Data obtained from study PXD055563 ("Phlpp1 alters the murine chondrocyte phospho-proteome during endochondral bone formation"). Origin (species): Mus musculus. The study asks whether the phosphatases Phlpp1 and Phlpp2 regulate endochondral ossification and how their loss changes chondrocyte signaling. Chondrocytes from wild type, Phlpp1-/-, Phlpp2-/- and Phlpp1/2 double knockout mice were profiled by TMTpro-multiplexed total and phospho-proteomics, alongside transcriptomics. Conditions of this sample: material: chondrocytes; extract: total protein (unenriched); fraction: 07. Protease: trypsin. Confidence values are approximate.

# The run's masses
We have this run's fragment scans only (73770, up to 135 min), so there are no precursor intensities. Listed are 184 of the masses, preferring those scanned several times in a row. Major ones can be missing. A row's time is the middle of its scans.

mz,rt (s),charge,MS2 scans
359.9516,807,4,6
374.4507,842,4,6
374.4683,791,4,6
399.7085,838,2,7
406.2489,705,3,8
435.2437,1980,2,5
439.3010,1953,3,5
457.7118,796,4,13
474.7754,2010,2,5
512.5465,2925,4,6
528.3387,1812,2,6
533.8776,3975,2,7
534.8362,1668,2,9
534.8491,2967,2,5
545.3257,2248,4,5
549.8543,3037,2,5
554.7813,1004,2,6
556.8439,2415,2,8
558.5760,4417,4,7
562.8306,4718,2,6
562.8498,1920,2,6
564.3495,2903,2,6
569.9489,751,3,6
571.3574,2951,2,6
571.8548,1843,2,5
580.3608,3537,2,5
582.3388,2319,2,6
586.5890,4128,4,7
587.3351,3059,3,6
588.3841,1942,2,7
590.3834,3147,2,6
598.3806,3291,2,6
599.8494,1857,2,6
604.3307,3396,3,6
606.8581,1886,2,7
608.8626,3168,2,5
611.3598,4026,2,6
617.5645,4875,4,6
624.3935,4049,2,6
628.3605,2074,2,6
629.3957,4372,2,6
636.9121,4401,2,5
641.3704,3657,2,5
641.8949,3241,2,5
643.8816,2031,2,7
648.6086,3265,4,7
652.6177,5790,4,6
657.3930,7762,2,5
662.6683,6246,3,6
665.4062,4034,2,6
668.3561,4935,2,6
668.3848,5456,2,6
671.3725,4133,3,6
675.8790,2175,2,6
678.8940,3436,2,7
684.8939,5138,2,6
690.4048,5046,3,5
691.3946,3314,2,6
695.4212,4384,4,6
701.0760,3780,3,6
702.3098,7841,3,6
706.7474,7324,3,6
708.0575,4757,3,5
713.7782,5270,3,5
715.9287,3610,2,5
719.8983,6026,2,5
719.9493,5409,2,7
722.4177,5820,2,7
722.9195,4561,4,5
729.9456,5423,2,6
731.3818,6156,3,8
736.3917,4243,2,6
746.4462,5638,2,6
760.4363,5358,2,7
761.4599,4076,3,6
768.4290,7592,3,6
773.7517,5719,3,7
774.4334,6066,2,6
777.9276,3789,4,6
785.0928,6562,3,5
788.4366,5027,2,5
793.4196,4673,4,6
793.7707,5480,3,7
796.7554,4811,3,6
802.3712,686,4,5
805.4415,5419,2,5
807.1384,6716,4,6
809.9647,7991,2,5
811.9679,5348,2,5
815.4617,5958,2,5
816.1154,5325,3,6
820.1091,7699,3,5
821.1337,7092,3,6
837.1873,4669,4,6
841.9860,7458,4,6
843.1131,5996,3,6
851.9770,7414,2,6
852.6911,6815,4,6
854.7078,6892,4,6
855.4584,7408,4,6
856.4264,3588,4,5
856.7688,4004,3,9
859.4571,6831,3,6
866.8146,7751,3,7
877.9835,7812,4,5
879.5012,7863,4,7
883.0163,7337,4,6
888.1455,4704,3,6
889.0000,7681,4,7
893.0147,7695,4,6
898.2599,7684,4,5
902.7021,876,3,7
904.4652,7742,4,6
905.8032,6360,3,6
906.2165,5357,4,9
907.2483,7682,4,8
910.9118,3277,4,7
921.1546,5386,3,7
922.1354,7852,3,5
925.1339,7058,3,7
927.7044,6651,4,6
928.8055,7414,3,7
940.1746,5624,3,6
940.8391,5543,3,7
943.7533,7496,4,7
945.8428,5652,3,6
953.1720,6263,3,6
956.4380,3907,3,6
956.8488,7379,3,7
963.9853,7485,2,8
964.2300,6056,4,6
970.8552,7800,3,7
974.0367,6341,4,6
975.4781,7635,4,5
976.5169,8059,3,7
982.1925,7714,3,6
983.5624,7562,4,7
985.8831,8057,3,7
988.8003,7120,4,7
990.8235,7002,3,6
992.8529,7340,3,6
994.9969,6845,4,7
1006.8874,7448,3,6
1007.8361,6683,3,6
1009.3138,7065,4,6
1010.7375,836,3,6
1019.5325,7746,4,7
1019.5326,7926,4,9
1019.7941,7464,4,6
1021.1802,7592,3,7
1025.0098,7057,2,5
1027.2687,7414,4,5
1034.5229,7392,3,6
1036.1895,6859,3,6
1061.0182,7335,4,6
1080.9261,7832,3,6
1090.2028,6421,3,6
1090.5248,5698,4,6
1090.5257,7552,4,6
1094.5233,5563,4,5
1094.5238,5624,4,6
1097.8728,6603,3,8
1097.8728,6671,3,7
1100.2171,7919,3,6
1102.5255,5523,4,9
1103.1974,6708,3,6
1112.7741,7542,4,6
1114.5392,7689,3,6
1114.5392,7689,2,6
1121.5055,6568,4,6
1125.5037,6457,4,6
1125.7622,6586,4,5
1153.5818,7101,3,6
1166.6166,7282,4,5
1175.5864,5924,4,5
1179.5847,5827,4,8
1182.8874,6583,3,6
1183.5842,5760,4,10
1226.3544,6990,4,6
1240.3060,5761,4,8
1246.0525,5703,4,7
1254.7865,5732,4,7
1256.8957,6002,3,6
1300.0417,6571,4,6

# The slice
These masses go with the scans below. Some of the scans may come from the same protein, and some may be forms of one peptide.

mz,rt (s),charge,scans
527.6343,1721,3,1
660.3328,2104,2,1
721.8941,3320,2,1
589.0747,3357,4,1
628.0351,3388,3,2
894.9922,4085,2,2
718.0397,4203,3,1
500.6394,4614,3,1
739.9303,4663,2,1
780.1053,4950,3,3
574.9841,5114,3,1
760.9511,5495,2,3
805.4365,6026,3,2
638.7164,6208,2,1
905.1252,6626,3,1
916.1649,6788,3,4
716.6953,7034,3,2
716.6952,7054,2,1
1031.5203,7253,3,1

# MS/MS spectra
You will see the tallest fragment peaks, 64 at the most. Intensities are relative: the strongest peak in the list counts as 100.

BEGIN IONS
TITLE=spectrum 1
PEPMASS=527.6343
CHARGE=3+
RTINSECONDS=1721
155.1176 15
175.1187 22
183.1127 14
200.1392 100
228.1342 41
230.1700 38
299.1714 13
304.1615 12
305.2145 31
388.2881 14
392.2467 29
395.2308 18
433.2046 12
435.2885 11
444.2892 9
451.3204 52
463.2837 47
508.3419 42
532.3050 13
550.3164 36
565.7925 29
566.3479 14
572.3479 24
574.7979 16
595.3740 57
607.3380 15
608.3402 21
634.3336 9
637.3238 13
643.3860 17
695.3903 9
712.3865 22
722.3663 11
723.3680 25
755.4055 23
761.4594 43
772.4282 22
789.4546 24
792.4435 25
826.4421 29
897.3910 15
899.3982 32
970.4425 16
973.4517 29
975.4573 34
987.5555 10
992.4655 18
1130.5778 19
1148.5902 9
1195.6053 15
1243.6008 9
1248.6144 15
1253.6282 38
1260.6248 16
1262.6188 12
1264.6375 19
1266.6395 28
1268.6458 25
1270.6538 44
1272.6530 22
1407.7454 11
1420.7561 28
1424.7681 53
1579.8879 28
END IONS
Marked peaks: y1 +K(tmtpro) 451.3204, y2 +D 566.3479, y3 +E 695.3903, y4 +P 792.4435, b4 789.4546, b4++ 395.2308, b7 +PED 1130.5778, b7++ 565.7925, b2-NH3 572.3479, b3-NH3 643.3860, b4-NH3 772.4282, a4 761.4594, tag ion 305.2145
Best match: (tmtpro)-RQAEPEDK(tmtpro)
Conf.: 99%

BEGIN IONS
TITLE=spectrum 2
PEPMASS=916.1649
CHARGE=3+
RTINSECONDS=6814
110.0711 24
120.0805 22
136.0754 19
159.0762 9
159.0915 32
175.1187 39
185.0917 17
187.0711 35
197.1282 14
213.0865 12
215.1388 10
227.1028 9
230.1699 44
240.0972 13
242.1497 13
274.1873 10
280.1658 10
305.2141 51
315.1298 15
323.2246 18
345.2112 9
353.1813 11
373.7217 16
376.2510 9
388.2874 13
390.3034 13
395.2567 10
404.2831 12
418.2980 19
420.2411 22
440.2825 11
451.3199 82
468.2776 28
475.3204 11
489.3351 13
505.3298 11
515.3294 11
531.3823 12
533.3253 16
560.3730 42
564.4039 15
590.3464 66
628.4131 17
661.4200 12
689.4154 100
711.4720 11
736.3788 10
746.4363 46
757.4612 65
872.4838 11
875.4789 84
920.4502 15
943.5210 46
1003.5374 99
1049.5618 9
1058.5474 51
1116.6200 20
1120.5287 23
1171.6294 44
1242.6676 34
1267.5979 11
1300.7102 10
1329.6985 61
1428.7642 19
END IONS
Marked peaks: y1 +R 175.1187, y2 +V 274.1873, y4 +QL 515.3294, y5 +L 628.4131, y6 +E 757.4612, y7 +D 872.4838, y8 +A 943.5210, y9 +D 1058.5474, y10 +I 1171.6294, y11 +A 1242.6676, y12 +S 1329.6985, y13 +V 1428.7642, b1 +(tmtpro)-D 420.2411, b2 +L 533.3253, b3 +G 590.3464, b4 +V 689.4154, b5 +G 746.4363, b6 +E 875.4789, b7 +Q 1003.5374, b8 +I 1116.6200, b10-H2O 1300.7102, a2 505.3298, a4 661.4200, internal-SA 159.0762, internal-GE 187.0711, internal-IT-H2O 197.1282, internal-IT 215.1388, internal-QI 242.1497, internal-GEQ 315.1298, tag ion 305.2141
Best match: (tmtpro)-DLGVGEQITTVSAIDADELQLVR
Conf.: 99%

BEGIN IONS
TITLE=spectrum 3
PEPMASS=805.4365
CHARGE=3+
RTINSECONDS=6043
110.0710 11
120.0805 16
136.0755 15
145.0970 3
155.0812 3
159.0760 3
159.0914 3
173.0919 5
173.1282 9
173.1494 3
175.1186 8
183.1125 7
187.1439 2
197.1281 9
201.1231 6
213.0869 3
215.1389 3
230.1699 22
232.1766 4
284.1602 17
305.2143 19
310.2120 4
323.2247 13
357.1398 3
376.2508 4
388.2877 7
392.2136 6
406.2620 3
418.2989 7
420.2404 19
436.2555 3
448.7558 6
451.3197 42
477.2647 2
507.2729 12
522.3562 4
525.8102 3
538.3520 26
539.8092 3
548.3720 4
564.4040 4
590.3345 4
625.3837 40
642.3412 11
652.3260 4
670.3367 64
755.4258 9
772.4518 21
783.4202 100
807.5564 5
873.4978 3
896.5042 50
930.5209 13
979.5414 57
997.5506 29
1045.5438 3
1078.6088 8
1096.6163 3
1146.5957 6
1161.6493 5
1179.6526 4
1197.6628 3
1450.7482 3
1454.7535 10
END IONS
Marked peaks: y1 +K(tmtpro) 451.3197, y2 +S 538.3520, y3 +S 625.3837, y4 +F 772.4518, y5 +T 873.4978, y6 +G 930.5209, y7 +D 1045.5438, y8 +T 1146.5957, b1 +(tmtpro)-D 420.2404, b2 +S 507.2729, b3 +Y 670.3367, b4 +L 783.4202, b5 +L 896.5042, b6 +T 997.5506, b7 +V 1096.6163, b8 +T 1197.6628, y4-NH3 755.4258, b3-H2O 652.3260, b6-H2O 979.5414, b7-H2O 1078.6088, b8-H2O 1179.6526, a3 642.3412, internal-TA-CO 145.0970, internal-TA-H2O 155.0812, internal-GT 159.0760, internal-TA 173.0919, internal-TV-CO 173.1282, internal-TV-H2O 183.1125, internal-LT-CO 187.1439, internal-LT-H2O 197.1281, internal-TV 201.1231, internal-LT 215.1389, immonium F 120.0805, immonium Y 136.0755, tag ion 305.2143
Best match: (tmtpro)-DSYLLTVTATDGTFSSK(tmtpro)
Conf.: 99%

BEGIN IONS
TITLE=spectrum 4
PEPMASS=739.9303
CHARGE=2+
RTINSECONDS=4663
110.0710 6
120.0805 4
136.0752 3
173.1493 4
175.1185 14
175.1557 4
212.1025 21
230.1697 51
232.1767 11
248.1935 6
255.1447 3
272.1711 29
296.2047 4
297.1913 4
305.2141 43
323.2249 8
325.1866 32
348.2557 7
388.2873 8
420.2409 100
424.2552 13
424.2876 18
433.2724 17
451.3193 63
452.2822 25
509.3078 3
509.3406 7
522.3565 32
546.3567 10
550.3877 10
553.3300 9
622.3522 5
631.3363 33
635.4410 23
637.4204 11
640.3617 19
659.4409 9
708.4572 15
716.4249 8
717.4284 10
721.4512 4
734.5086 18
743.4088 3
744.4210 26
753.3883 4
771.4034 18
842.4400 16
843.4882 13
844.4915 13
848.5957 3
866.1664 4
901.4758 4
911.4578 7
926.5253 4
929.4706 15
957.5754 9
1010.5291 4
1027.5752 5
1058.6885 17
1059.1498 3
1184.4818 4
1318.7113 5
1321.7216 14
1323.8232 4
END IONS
Marked peaks: y1 +K(tmtpro) 451.3193, y2 +V 550.3877, y3 +S 637.4204, y4 +A 708.4572, y6 +SM 926.5253, y7 +T 1027.5752, b1 +(tmtpro)-F 452.2822, b2 +T 553.3300, b3 +S 640.3617, b4 +M 771.4034, b5 +A 842.4400, b6 +S 929.4706, b3-H2O 622.3522, b4-H2O 753.3883, b6-H2O 911.4578, b7-H2O 1010.5291, a1 424.2876, a4 743.4088, a6 901.4758, immonium F 120.0805, tag ion 305.2141
Best match: (tmtpro)-FTSMASVK(tmtpro)
Conf.: 99%
Likely interfering peptide: (tmtpro)-DPNIVIAK(tmtpro) [z=2] - y2 522.3565, b3 631.3363, y3 635.4410, y4 734.5086, b4 744.4210, b5 843.4882, y7 1058.6885

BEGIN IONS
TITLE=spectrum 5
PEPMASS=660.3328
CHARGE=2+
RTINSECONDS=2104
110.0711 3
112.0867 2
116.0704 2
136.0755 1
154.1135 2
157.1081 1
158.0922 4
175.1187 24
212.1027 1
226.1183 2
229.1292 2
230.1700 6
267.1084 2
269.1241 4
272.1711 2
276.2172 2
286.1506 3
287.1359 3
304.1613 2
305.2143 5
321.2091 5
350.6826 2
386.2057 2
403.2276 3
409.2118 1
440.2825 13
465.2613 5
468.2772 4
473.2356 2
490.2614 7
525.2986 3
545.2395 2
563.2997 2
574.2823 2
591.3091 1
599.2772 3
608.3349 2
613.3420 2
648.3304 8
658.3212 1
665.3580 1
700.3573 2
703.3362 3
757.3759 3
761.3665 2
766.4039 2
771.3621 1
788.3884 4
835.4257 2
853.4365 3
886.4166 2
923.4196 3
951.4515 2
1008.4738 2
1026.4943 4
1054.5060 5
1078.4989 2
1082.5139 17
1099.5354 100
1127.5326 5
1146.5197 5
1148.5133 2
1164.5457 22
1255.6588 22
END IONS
Marked peaks: y1 +R 175.1187, y2 +E 304.1613, y3 +V 403.2276, y4 +S 490.2614, y5 +T 591.3091, y6 +G 648.3304, b1 +(tmtpro)-Y 468.2772, b2 +G 525.2986, y1-H2O 157.1081, y1-NH3 158.0922, y2-H2O 286.1506, y2-NH3 287.1359, y3-NH3 386.2057, y4-NH3 473.2356, y5-NH3 574.2823, y8-CH4SO 788.3884, b3-CH4SO 608.3349, b4-CH4SO 665.3580, b5-CH4SO 766.4039, b6-CH4SO 853.4365, b8-H2O 1127.5326, a1 440.2825, immonium R-NH3 112.0867, immonium Y 136.0755, tag ion 305.2143
Best match: (tmtpro)-YGM(ox)GTSVER
Conf.: 99%

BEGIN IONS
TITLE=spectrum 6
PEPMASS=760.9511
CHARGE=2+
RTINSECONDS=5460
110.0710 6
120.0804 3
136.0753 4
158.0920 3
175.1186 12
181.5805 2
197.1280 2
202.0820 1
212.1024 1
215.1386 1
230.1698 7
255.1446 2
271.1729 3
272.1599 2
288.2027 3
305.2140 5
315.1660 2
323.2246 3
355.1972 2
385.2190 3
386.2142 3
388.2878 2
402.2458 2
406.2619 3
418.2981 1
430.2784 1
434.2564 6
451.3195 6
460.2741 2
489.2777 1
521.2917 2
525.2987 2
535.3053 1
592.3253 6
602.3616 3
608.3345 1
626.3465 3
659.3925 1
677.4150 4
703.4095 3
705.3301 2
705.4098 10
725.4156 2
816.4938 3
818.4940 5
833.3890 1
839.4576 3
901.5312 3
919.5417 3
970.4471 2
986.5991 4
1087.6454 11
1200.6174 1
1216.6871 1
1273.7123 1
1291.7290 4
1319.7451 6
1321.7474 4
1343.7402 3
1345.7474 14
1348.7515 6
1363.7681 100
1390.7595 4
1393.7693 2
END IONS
Marked peaks: y1 +R 175.1186, y2 +L 288.2027, y3 +N 402.2458, y4 +S 489.2777, y5 +L 602.3616, y6 +T 703.4095, y7 +I 816.4938, y9 +GI 986.5991, y10 +T 1087.6454, b1 +(tmtpro)-E 434.2564, b2 +T 535.3053, b3 +G 592.3253, b4 +I 705.4098, b5 +I 818.4940, b6 +T 919.5417, y1-NH3 158.0920, y2-NH3 271.1729, y3-NH3 385.2190, b6-H2O 901.5312, a1 406.2619, a4 677.4150, internal-TGI 272.1599, internal-LSN 315.1660, tag ion 305.2140
Best match: (tmtpro)-ETGIITLSNLR
Conf.: 99%
Likely interfering peptide: (tmtpro)-GYTVNVFDIHQGFDNPR [z=3] - y3 386.2142, b2 525.2987, b3 626.3465, y6 705.3301, b4 725.4156, y7 833.3890, b5 839.4576, y8 970.4471, b8 1200.6174

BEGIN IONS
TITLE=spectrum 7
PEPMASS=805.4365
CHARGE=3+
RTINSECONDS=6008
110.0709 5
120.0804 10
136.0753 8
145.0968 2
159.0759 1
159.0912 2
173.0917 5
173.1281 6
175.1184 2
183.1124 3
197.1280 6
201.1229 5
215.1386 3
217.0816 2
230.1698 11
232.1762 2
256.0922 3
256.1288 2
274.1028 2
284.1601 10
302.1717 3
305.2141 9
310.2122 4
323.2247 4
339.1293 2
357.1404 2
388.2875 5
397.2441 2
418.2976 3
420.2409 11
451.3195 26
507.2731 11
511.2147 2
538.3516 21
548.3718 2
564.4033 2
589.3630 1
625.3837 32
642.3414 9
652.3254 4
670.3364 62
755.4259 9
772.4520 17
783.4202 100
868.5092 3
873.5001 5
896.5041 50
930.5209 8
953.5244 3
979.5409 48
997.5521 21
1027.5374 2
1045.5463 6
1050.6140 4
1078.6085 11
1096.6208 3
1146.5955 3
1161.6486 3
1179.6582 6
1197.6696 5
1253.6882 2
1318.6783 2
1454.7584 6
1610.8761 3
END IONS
Same precursor as scan 3. Recurring here: scan 3's y1, y2, y3, y4, y5, y6, y7 and y8.
Marked peaks: y1 +K(tmtpro) 451.3195, y2 +S 538.3516, y3 +S 625.3837, y4 +F 772.4520, y5 +T 873.5001, y6 +G 930.5209, y7 +D 1045.5463, y8 +T 1146.5955, y10 +TA 1318.6783, b1 +(tmtpro)-D 420.2409, b2 +S 507.2731, b3 +Y 670.3364, b4 +L 783.4202, b5 +L 896.5041, b6 +T 997.5521, b7 +V 1096.6208, b8 +T 1197.6696, y4-NH3 755.4259, y7-H2O 1027.5374, b3-H2O 652.3254, b6-H2O 979.5409, b7-H2O 1078.6085, b8-H2O 1179.6582, a3 642.3414, a5 868.5092, internal-TA-CO 145.0968, internal-GT 159.0759, internal-TA 173.0917, internal-TV-CO 173.1281, internal-TV-H2O 183.1124, internal-LT-H2O 197.1280, internal-TV 201.1229, internal-LT 215.1386, internal-TD 217.0816, internal-TDG-H2O 256.0922, internal-TDG 274.1028, internal-TVT-H2O 284.1601, internal-TVT 302.1717, immonium F 120.0804, immonium Y 136.0753, tag ion 305.2141
Best match: (tmtpro)-DSYLLTVTATDGTFSSK(tmtpro)
Conf.: 99%

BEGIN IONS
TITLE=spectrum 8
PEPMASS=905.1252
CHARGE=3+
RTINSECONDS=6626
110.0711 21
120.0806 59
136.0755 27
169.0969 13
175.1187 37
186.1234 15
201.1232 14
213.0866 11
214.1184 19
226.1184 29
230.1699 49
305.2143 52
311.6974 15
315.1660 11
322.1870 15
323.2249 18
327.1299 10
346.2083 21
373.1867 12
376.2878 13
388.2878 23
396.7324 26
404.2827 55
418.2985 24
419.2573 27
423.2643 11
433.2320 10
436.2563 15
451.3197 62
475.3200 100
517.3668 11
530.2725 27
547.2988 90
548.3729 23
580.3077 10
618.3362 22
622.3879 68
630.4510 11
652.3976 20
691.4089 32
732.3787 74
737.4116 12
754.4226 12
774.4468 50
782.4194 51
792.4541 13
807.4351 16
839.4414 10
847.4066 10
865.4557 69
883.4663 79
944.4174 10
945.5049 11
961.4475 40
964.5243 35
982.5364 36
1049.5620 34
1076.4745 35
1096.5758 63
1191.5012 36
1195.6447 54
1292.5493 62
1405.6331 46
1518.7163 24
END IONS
Marked peaks: y1 +R 175.1187, y2 +F 322.1870, y4 +PQ 547.2988, y5 +A 618.3362, y6 +N 732.3787, y7 +D 847.4066, y8 +N 961.4475, y9 +D 1076.4745, y10 +D 1191.5012, y11 +T 1292.5493, y12 +L 1405.6331, y13 +I 1518.7163, b1 +(tmtpro)-V 404.2827, b2 +A 475.3200, b3 +F 622.3879, b4 +C(cam) 782.4194, b5 +T 883.4663, b6 +V 982.5364, b7 +N 1096.5758, b8 +V 1195.6447, y4-NH3 530.2725, y8-NH3 944.4174, b5-H2O 865.4557, b6-H2O 964.5243, a1 376.2878, a4 754.4226, internal-AP 169.0969, internal-VN-CO 186.1234, internal-TV 201.1232, internal-VN 214.1184, internal-PQ 226.1184, internal-TVN 315.1660, internal-PQF 373.1867, immonium F 120.0806, tag ion 305.2143
Best match: (tmtpro)-VAFC(cam)TVNVILTDDNDNAPQFR
Conf.: 99%

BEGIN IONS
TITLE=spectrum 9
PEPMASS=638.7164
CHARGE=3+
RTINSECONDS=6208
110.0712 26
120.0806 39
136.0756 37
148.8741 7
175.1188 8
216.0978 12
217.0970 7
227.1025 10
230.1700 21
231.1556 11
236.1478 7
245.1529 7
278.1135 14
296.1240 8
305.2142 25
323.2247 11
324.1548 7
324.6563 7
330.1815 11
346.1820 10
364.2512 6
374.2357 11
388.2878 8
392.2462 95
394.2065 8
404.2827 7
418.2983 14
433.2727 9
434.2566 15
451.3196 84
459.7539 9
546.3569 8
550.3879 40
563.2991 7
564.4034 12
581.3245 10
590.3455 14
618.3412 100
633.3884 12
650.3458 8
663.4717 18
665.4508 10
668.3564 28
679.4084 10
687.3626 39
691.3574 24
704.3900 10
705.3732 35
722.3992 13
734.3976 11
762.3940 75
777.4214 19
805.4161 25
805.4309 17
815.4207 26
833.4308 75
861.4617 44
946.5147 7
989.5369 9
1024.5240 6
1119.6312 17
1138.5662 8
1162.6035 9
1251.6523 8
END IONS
Marked peaks: y1 +K(tmtpro) 451.3196, y2 +V 550.3879, y3 +L 663.4717, b1 +(tmtpro)-E 434.2566, b2 +E 563.2991, b3 +Q 691.3574, b4 +A 762.3940, b5 +V 861.4617, b6 +Y 1024.5240, b7 +N 1138.5662, b8 +L 1251.6523, a4 734.3976, immonium Y 136.0756, tag ion 305.2142
Best match: (tmtpro)-EEQAVYNLLVK(tmtpro)
Conf.: 90%

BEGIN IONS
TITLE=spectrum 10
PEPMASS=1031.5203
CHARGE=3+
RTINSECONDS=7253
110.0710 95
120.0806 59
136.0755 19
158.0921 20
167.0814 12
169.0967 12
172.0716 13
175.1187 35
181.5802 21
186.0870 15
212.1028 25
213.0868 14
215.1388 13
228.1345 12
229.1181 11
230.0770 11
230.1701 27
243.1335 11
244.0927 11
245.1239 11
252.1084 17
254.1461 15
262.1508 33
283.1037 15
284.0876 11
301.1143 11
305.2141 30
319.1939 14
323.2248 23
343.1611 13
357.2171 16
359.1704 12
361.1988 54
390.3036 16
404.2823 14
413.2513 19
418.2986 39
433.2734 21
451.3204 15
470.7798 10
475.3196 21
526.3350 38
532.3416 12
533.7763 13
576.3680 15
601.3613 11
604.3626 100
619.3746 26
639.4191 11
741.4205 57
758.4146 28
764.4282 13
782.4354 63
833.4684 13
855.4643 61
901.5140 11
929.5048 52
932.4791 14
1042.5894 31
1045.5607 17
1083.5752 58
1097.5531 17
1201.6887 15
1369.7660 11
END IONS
Marked peaks: y1 +R 175.1187, y2 +W 361.1988, b1 +(tmtpro)-Q 433.2734, b2 +V 532.3416, b3 +S 619.3746, b4 +Y 782.4354, b5 +F 929.5048, b6 +I 1042.5894, y1-NH3 158.0921, b3-H2O 601.3613, b4-H2O 764.4282, a5 901.5140, internal-GGD 230.0770, internal-GDA 244.0927, internal-GGDA 301.1143, internal-VEN 343.1611, immonium F 120.0806, immonium Y 136.0755, tag ion 305.2141
Best match: (tmtpro)-QVSYFITGGDALGQFAVENVQSDWR selected as M+1
Conf.: 90%

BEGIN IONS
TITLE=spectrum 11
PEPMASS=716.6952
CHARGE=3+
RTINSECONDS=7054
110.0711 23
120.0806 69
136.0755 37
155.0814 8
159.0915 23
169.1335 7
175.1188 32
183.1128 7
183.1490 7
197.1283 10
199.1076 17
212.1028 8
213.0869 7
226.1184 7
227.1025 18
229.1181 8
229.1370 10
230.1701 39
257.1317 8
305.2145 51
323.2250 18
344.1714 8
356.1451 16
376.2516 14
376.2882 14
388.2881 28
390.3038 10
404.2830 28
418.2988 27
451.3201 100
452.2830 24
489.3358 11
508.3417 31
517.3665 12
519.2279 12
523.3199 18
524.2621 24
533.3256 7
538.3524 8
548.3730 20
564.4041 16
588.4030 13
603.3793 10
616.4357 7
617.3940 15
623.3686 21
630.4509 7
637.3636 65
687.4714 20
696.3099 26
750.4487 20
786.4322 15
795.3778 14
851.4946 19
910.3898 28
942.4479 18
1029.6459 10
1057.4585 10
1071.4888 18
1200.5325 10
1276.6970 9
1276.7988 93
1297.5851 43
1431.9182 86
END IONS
Marked peaks: y1 +R 175.1188, y3 +YW 524.2621, y5 +GD 696.3099, y6 +V 795.3778, y7 +F 942.4479, y8 +E 1071.4888, y9 +E 1200.5325, y10 +P 1297.5851, b1 +(tmtpro)-F 452.2830, b2 +A 523.3199, b3 +N 637.3636, b4 +L 750.4487, b5 +T 851.4946, y2-NH3 344.1714, internal-PEE 356.1451, immonium F 120.0806, immonium Y 136.0755, immonium W 159.0915, tag ion 305.2145
Best match: (tmtpro)-FANLTPEEFVGDYWR
Conf.: 99%

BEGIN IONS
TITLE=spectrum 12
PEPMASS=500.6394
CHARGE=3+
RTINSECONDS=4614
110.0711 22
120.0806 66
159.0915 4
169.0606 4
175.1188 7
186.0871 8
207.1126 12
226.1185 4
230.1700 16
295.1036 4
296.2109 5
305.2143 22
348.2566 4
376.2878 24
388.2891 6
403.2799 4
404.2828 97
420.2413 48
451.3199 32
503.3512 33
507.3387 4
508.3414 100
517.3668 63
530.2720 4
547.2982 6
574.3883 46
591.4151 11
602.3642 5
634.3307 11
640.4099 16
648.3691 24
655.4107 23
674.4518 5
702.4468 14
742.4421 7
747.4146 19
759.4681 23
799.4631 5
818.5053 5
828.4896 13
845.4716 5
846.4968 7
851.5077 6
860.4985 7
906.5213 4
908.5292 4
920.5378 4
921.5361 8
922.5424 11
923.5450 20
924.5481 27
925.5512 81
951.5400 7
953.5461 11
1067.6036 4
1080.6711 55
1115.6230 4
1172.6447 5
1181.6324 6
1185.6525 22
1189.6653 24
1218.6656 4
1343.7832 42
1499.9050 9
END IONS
Marked peaks: y1 +R 175.1188, y4 +PQF 547.2982, y5 +S 634.3307, y6 +I 747.4146, y7 +I 860.4985, b1 +(tmtpro)-V 404.2828, b2 +V 503.3512, b3 +H 640.4099, y4-NH3 530.2720, a1 376.2878, prec 1499.9050, immonium H 110.0711, immonium F 120.0806, tag ion 305.2143
Best match: (tmtpro)-VVHIISPQFR
Conf.: 99%

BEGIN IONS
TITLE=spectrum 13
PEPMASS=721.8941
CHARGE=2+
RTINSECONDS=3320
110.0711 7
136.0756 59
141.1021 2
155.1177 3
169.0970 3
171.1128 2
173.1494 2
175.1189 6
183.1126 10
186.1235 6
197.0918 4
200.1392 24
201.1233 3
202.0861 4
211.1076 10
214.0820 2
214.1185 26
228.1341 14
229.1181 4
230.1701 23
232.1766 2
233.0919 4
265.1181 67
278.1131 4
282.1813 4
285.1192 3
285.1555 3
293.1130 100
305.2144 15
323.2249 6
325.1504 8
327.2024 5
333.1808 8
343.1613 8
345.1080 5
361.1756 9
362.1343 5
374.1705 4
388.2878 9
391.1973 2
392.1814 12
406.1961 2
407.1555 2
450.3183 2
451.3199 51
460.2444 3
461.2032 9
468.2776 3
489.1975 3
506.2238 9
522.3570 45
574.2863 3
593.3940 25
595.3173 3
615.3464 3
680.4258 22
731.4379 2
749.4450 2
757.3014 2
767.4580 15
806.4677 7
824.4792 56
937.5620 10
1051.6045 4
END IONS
Marked peaks: y1 +K(tmtpro) 451.3199, y2 +A 522.3570, y3 +A 593.3940, y4 +S 680.4258, y5 +S 767.4580, y6 +G 824.4792, y7 +I 937.5620, y8 +N 1051.6045, b2 +YE 293.1130, b3 +V 392.1814, b4 +N 506.2238, y5-H2O 749.4450, y6-H2O 806.4677, b3-H2O 374.1705, b4-NH3 489.1975, a2 265.1181, internal-IG 171.1128, internal-VN-CO 186.1235, internal-NI-CO 200.1392, internal-EV-CO 201.1233, internal-EV-H2O 211.1076, internal-VN 214.1185, internal-NI 228.1341, internal-EV 229.1181, internal-NIG 285.1555, internal-EVN-H2O 325.1504, internal-VNI 327.2024, internal-EVN 343.1613, immonium Y 136.0756, tag ion 305.2144
Best match: YEVNIGSSAAK(tmtpro)
Conf.: 99%

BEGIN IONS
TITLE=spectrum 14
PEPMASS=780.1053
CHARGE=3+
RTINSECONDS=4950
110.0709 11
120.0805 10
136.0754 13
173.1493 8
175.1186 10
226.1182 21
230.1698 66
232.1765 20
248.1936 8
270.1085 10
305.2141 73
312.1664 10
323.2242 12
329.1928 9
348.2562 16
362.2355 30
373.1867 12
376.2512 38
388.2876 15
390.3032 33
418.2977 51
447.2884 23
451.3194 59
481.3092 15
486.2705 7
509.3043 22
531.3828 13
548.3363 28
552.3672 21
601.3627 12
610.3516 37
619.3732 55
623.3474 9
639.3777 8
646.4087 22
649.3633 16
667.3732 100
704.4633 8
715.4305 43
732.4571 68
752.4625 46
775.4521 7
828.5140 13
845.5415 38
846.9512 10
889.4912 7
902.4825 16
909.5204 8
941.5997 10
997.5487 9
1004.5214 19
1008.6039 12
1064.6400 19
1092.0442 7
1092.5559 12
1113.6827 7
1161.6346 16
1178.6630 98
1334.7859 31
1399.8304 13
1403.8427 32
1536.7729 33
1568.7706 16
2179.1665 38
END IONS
Marked peaks: y1 +K(tmtpro) 451.3194, y6 1064.6400, y8 +NR 1334.7859, y11++ +END 846.9512, b1 +(tmtpro)-I 418.2977, b2 +L 531.3828, b3 +D 646.4087, b4 +E 775.4521, b5 +N 889.4912, b6 +D 1004.5214, a1 390.3032, immonium F 120.0805, tag ion 305.2141
Best match: (tmtpro)-ILDENDNRPQFLQK(tmtpro)
Conf.: 99%

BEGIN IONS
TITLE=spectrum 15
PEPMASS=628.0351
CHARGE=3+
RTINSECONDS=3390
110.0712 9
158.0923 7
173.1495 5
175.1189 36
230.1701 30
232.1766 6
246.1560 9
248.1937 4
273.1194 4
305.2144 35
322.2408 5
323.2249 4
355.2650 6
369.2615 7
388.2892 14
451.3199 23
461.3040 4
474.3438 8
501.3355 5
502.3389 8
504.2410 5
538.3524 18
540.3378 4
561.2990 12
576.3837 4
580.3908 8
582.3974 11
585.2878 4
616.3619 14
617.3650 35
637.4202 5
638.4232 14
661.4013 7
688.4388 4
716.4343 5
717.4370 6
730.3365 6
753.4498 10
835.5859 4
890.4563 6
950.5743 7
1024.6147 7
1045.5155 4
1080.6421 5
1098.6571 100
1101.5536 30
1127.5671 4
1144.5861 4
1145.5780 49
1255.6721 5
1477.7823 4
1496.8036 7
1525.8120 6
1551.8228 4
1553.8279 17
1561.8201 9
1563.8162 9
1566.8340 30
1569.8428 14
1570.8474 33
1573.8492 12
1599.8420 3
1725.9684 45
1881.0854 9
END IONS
Marked peaks: y1 +R 175.1189, y5 561.2990, y8 +SLE 890.4563, y11 +PSA 1145.5780, b1++ +(tmtpro)-K(tmtpro) 369.2615, b3++ +PS 461.3040, b5++ +AS 540.3378, b7++ +LE 661.4013, y1-NH3 158.0923, y2-NH3 273.1194, y11-H2O 1127.5671, tag ion 305.2144
Best match: (tmtpro)-K(tmtpro)PSASLEATVDR
Conf.: 99%

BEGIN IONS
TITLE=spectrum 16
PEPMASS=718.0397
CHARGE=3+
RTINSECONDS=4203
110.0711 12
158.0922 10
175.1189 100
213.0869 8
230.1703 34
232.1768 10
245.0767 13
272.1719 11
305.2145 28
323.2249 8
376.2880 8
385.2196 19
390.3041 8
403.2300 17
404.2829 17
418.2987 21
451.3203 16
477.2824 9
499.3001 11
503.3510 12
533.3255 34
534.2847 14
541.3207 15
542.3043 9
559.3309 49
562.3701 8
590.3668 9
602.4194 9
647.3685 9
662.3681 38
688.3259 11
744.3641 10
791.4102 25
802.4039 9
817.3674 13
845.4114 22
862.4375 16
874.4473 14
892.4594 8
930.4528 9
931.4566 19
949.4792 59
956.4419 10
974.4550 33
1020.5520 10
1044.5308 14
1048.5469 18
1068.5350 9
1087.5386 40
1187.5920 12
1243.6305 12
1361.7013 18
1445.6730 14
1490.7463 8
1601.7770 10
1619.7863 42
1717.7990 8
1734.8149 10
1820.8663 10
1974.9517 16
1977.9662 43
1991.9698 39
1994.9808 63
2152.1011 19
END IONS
Marked peaks: y1 +R 175.1189, y3 +LD 403.2300, y4 +R 559.3309, y7 +TSD 862.4375, y12 1361.7013, y13 +E 1490.7463, y14 +E 1619.7863, y15 +D 1734.8149, b1 +(tmtpro)-I 418.2987, b2 +D 533.3255, b3 +E 662.3681, b4 +E 791.4102, b5 +T 892.4594, b6 +G 949.4792, b7 +V 1048.5469, y1-NH3 158.0922, y3-H2O 385.2196, y4-H2O 541.3207, y4-NH3 542.3043, y6-NH3 744.3641, y7-NH3 845.4114, y8-NH3 974.4550, y9-NH3 1087.5386, y11-NH3 1243.6305, y14-H2O 1601.7770, y15-NH3 1717.7990, b5-H2O 874.4473, a1 390.3041, a7 1020.5520, prec 2152.1011, internal-DE 245.0767, tag ion 305.2145
Best match: (tmtpro)-IDEETGVIETSDRLDR
Conf.: 99%

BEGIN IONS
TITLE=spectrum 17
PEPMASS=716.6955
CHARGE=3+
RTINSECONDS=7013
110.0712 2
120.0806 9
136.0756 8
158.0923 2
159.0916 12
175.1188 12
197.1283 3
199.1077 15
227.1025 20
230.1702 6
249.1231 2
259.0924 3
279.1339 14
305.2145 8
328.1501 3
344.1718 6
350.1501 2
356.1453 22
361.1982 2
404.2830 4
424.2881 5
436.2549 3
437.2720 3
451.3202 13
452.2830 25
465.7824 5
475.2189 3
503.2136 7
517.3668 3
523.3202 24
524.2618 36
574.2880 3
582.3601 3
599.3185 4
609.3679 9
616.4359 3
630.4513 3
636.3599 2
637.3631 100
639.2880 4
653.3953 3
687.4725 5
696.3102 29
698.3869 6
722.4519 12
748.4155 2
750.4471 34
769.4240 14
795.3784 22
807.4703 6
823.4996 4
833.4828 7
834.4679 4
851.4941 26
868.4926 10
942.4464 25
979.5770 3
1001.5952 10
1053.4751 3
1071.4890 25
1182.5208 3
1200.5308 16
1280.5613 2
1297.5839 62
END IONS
Same precursor as scan 11. Shared peaks include that scan's y1, y3, y5, y6, y7, y8, y9 and y10.
Marked peaks: y1 +R 175.1188, y2 +W 361.1982, y3 +Y 524.2618, y4 +D 639.2880, y5 +G 696.3102, y6 +V 795.3784, y7 +F 942.4464, y8 +E 1071.4890, y9 +E 1200.5308, y10 +P 1297.5839, b1 +(tmtpro)-F 452.2830, b2 +A 523.3202, b3 +N 637.3631, b4 +L 750.4471, b5 +T 851.4941, y1-NH3 158.0923, y2-NH3 344.1718, y8-H2O 1053.4751, y9-H2O 1182.5208, y10-NH3 1280.5613, b5-H2O 833.4828, b5-NH3 834.4679, a1 424.2881, a3 609.3679, a4 722.4519, a5 823.4996, internal-TP 199.1077, internal-PE 227.1025, internal-EE 259.0924, internal-TPE 328.1501, internal-YW 350.1501, internal-PEE 356.1453, internal-PEEF 503.2136, immonium F 120.0806, immonium Y 136.0756, immonium W 159.0916, tag ion 305.2145
Best match: (tmtpro)-FANLTPEEFVGDYWR
Conf.: 99%

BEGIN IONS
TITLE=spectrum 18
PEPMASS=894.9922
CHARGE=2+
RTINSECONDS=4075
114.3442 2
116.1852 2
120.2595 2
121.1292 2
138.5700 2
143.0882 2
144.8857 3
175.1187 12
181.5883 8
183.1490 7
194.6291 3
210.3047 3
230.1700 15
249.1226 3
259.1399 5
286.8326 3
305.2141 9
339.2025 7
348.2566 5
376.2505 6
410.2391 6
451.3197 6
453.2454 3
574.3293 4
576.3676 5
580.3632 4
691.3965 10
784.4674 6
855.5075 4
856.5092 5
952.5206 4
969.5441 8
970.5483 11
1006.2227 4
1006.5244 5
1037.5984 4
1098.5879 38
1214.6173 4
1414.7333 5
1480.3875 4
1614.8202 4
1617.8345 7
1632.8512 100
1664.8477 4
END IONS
Marked peaks: y1 +R 175.1187, y6 574.3293, y8 +PI 784.4674, y9 +A 855.5075, y10 +N 969.5441, y11 +E 1098.5879, b1 +(tmtpro)-A 376.2505, b3 +SI 576.3676, b4 +D 691.3965, b12 1414.7333, y2-NH3 259.1399, y10-NH3 952.5206, a1 348.2566, internal-APIG 339.2025, internal-PIGAA 410.2391, tag ion 305.2141
Best match: (tmtpro)-ASIDENAPIGAAVTR
Conf.: 99%

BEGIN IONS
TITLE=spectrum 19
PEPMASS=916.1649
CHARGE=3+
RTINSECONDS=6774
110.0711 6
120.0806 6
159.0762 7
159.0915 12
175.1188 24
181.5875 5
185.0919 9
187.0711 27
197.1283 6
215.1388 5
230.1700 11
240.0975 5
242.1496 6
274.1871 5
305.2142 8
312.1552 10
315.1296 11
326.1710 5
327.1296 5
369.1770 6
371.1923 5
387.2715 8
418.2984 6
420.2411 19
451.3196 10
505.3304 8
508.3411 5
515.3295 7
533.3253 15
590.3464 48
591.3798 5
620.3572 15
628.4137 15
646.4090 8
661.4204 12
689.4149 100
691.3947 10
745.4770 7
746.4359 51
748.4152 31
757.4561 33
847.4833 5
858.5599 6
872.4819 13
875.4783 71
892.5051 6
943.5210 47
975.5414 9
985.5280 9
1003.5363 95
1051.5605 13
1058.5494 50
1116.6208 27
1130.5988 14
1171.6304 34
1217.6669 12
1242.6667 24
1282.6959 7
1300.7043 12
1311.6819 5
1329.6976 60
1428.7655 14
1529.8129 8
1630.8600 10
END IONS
The same precursor as scan 2. The peaks in common include scan 2's y6, y7, y8, y9, y10, y11, y12 and y13.
Marked peaks: y1 +R 175.1188, y2 +V 274.1871, y3 +L 387.2715, y4 +Q 515.3295, y5 +L 628.4137, y6 +E 757.4561, y7 +D 872.4819, y8 +A 943.5210, y9 +D 1058.5494, y10 +I 1171.6304, y11 +A 1242.6667, y12 +S 1329.6976, y13 +V 1428.7655, y14 +T 1529.8129, y15 +T 1630.8600, b1 +(tmtpro)-D 420.2411, b2 +L 533.3253, b3 +G 590.3464, b4 +V 689.4149, b5 +G 746.4359, b6 +E 875.4783, b7 +Q 1003.5363, b8 +I 1116.6208, b9 +T 1217.6669, y12-H2O 1311.6819, b7-H2O 985.5280, b10-H2O 1300.7043, a2 505.3304, a4 661.4204, a6 847.4833, a7 975.5414, internal-SA 159.0762, internal-GE 187.0711, internal-IT-H2O 197.1283, internal-IT 215.1388, internal-QI 242.1496, internal-GEQ 315.1296, internal-EQI 371.1923, tag ion 305.2142
Best match: (tmtpro)-DLGVGEQITTVSAIDADELQLVR
Conf.: 99%

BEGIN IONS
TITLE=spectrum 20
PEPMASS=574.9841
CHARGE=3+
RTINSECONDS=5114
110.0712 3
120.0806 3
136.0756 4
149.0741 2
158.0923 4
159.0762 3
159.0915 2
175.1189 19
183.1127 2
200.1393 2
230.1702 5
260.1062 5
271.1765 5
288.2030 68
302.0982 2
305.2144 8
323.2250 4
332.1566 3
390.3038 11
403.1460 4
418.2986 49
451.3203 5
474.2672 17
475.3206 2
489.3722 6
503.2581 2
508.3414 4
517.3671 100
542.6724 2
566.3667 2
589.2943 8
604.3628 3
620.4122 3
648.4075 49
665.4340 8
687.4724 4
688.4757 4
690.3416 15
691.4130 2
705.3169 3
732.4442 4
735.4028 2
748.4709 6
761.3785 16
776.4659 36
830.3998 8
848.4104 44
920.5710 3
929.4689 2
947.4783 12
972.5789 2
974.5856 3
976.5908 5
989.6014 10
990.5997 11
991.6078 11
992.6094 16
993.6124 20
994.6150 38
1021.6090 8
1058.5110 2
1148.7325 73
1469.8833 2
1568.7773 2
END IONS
Marked peaks: y1 +R 175.1189, y2 +I 288.2030, y4 +AD 474.2672, y5 +D 589.2943, y6 +T 690.3416, y7 +A 761.3785, y8 +S 848.4104, y9 +V 947.4783, b1 +(tmtpro)-L 418.2986, b2 +V 517.3671, b3 +M 648.4075, b4 +Q 776.4659, y1-NH3 158.0923, y2-NH3 271.1765, y8-H2O 830.3998, y9-H2O 929.4689, y10-NH3 1058.5110, a1 390.3038, a2 489.3722, a3 620.4122, a4 748.4709, internal-SA 159.0762, internal-MQ 260.1062, internal-DAD 302.0982, internal-TDAD 403.1460, tag ion 305.2144
Best match: (tmtpro)-LVMQVSATDADIR
Conf.: 99%

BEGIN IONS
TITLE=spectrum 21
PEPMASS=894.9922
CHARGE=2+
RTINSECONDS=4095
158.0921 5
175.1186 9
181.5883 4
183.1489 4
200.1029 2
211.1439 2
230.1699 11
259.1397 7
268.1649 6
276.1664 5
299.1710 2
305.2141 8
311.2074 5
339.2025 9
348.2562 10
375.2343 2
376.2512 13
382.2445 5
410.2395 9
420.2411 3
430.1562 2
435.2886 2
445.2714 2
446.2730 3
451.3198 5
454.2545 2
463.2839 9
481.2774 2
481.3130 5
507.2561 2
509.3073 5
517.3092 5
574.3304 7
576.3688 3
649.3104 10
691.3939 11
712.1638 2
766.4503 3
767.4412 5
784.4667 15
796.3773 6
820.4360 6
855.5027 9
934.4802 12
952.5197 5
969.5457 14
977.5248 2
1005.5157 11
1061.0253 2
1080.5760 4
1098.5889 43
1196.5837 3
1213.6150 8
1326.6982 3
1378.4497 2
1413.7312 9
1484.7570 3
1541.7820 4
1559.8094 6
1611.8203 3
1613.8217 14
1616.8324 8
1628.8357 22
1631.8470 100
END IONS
The same precursor as scan 18 and at about the same time. Recurring here: that scan's b3, b4, y1, y6, y8, y9, y10 and y11.
Marked peaks: y1 +R 175.1186, y2 +T 276.1664, y3 +V 375.2343, y4 +A 446.2730, y5 +A 517.3092, y6 +G 574.3304, y8 +PI 784.4667, y9 +A 855.5027, y10 +N 969.5457, y11 +E 1098.5889, y12 +D 1213.6150, y13 +I 1326.6982, y14 +S 1413.7312, b1 +(tmtpro)-A 376.2512, b2 +S 463.2839, b3 +I 576.3688, b4 +D 691.3939, b5 +E 820.4360, b6 +N 934.4802, b7 +A 1005.5157, y1-NH3 158.0921, y2-NH3 259.1397, y8-H2O 766.4503, y8-NH3 767.4412, y10-NH3 952.5197, y11-H2O 1080.5760, y12-NH3 1196.5837, b2-H2O 445.2714, a1 348.2562, a2 435.2886, a7 977.5248, internal-PI-CO 183.1489, internal-GAA 200.1029, internal-PI 211.1439, internal-PIG 268.1649, internal-GAAV 299.1710, internal-APIG 339.2025, internal-PIGAA 410.2395, internal-DENA 430.1562, internal-PIGAAV 509.3073, tag ion 305.2141
Best match: (tmtpro)-ASIDENAPIGAAVTR
Conf.: 99%

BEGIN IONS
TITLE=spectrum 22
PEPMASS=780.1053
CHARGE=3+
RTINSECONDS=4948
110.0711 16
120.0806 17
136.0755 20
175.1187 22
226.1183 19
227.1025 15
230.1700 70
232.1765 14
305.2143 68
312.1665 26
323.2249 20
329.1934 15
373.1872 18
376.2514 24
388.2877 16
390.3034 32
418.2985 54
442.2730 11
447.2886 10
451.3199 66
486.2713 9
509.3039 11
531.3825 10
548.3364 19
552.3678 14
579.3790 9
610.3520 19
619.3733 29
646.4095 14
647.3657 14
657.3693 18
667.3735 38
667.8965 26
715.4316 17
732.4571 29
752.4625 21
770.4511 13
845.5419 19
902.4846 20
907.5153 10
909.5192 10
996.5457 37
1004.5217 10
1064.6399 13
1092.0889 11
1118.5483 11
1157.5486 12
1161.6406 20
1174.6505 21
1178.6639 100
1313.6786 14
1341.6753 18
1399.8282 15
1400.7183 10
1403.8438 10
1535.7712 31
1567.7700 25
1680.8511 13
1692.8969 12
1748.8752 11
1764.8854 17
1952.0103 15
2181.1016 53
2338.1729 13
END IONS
Same precursor as scan 14 and at about the same time. Recurring here: scan 14's b1, b2, b3, b6, y1 and y6.
Marked peaks: y1 +K(tmtpro) 451.3199, y2 +Q 579.3790, y6 1064.6399, y8++ +NR 667.8965, y11 +END 1692.8969, b1 +(tmtpro)-I 418.2985, b2 +L 531.3825, b3 +D 646.4095, b6 +END 1004.5217, a1 390.3034, immonium F 120.0806, tag ion 305.2143
Best match: (tmtpro)-ILDENDNRPQFLQK(tmtpro)
Conf.: 99%

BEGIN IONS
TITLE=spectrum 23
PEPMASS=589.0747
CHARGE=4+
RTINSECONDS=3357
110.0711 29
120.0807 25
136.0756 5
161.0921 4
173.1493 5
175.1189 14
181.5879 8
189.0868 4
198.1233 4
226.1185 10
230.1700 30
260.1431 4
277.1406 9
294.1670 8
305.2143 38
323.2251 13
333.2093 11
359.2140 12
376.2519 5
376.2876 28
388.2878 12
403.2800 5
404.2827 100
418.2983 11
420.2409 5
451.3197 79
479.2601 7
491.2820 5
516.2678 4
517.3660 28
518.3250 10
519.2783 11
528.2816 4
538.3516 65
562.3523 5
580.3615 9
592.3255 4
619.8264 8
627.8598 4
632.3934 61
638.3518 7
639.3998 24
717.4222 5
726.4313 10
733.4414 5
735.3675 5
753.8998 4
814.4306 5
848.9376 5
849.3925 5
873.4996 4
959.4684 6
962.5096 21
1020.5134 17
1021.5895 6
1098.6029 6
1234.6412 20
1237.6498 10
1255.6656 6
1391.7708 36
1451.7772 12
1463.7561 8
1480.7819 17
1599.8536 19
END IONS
Marked peaks: y1 +K(tmtpro) 451.3197, y2 +S 538.3516, y3 +T 639.3998, y4 +S 726.4313, y5 +F 873.4996, y7 +PQ 1098.6029, y8++ +R 627.8598, y9 +H 1391.7708, y10++ +D 753.8998, b1 +(tmtpro)-V 404.2827, b2 +I 517.3660, b3 +D 632.3934, b4 +T 733.4414, b6 +ND 962.5096, b8 +HR 1255.6656, b10 +PQ 1480.7819, b11++ +F 814.4306, b8-H2O 1237.6498, b8-NH3++ 619.8264, b10-NH3 1463.7561, b12-H2O++ 848.9376, a1 376.2876, internal-ST-CO 161.0921, internal-ST 189.0868, internal-PQ-CO 198.1233, internal-PQ 226.1185, internal-HR 294.1670, internal-HRPQ 519.2783, immonium H 110.0711, immonium F 120.0807, tag ion 305.2143
Best match: (tmtpro)-VIDTNDHRPQFSTSK(tmtpro)
Conf.: 99%

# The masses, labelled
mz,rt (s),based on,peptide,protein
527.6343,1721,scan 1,(tmtpro)-RQAEPEDK(tmtpro),Fat1
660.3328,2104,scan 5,(tmtpro)-YGM(ox)GTSVER,Pdha1
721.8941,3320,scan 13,YEVNIGSSAAK(tmtpro),Fat1
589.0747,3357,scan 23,(tmtpro)-VIDTNDHRPQFSTSK(tmtpro),Fat1
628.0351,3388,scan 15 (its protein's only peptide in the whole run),(tmtpro)-K(tmtpro)PSASLEATVDR,Mrps31 (rests on one peptide)
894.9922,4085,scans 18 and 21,(tmtpro)-ASIDENAPIGAAVTR,Fat1
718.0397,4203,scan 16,(tmtpro)-IDEETGVIETSDRLDR,Fat1
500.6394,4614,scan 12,(tmtpro)-VVHIISPQFR,Fat1
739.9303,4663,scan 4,(tmtpro)-FTSMASVK(tmtpro),Fat1
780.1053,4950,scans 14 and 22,(tmtpro)-ILDENDNRPQFLQK(tmtpro),Fat1
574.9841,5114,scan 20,(tmtpro)-LVMQVSATDADIR,Fat1
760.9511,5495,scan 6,(tmtpro)-ETGIITLSNLR,Fat1
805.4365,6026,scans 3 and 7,(tmtpro)-DSYLLTVTATDGTFSSK(tmtpro),Fat1
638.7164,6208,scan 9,(tmtpro)-EEQAVYNLLVK(tmtpro),Fat1
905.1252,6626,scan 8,(tmtpro)-VAFC(cam)TVNVILTDDNDNAPQFR,Fat1
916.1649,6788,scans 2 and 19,(tmtpro)-DLGVGEQITTVSAIDADELQLVR,Fat1
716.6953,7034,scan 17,(tmtpro)-FANLTPEEFVGDYWR,Fat1
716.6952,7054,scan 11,(tmtpro)-FANLTPEEFVGDYWR,Fat1
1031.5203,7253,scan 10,(tmtpro)-QVSYFITGGDALGQFAVENVQSDWR selected as M+1,Fat1

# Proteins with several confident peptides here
- Scans 1, 2, 3, 4, 6, 7, 8, 9, 10, 11, 12, 13, 14, 16, 17, 18, 19, 20, 21, 22 and 23: 16 peptides of FAT atypical cadherin 1 (Fat1, A0A1L1SQU7). These scans cover residues 353-362, 471-485, 582-604, 1085-1100, 1236-1249, 1471-1485, 1984-1991, 2468-2478, 2602-2622, 2626-2636, 2978-3002, 3015-3031, 3066-3078, 3113-3123, 3672-3686 and 4237-4244 of its 4645 residues.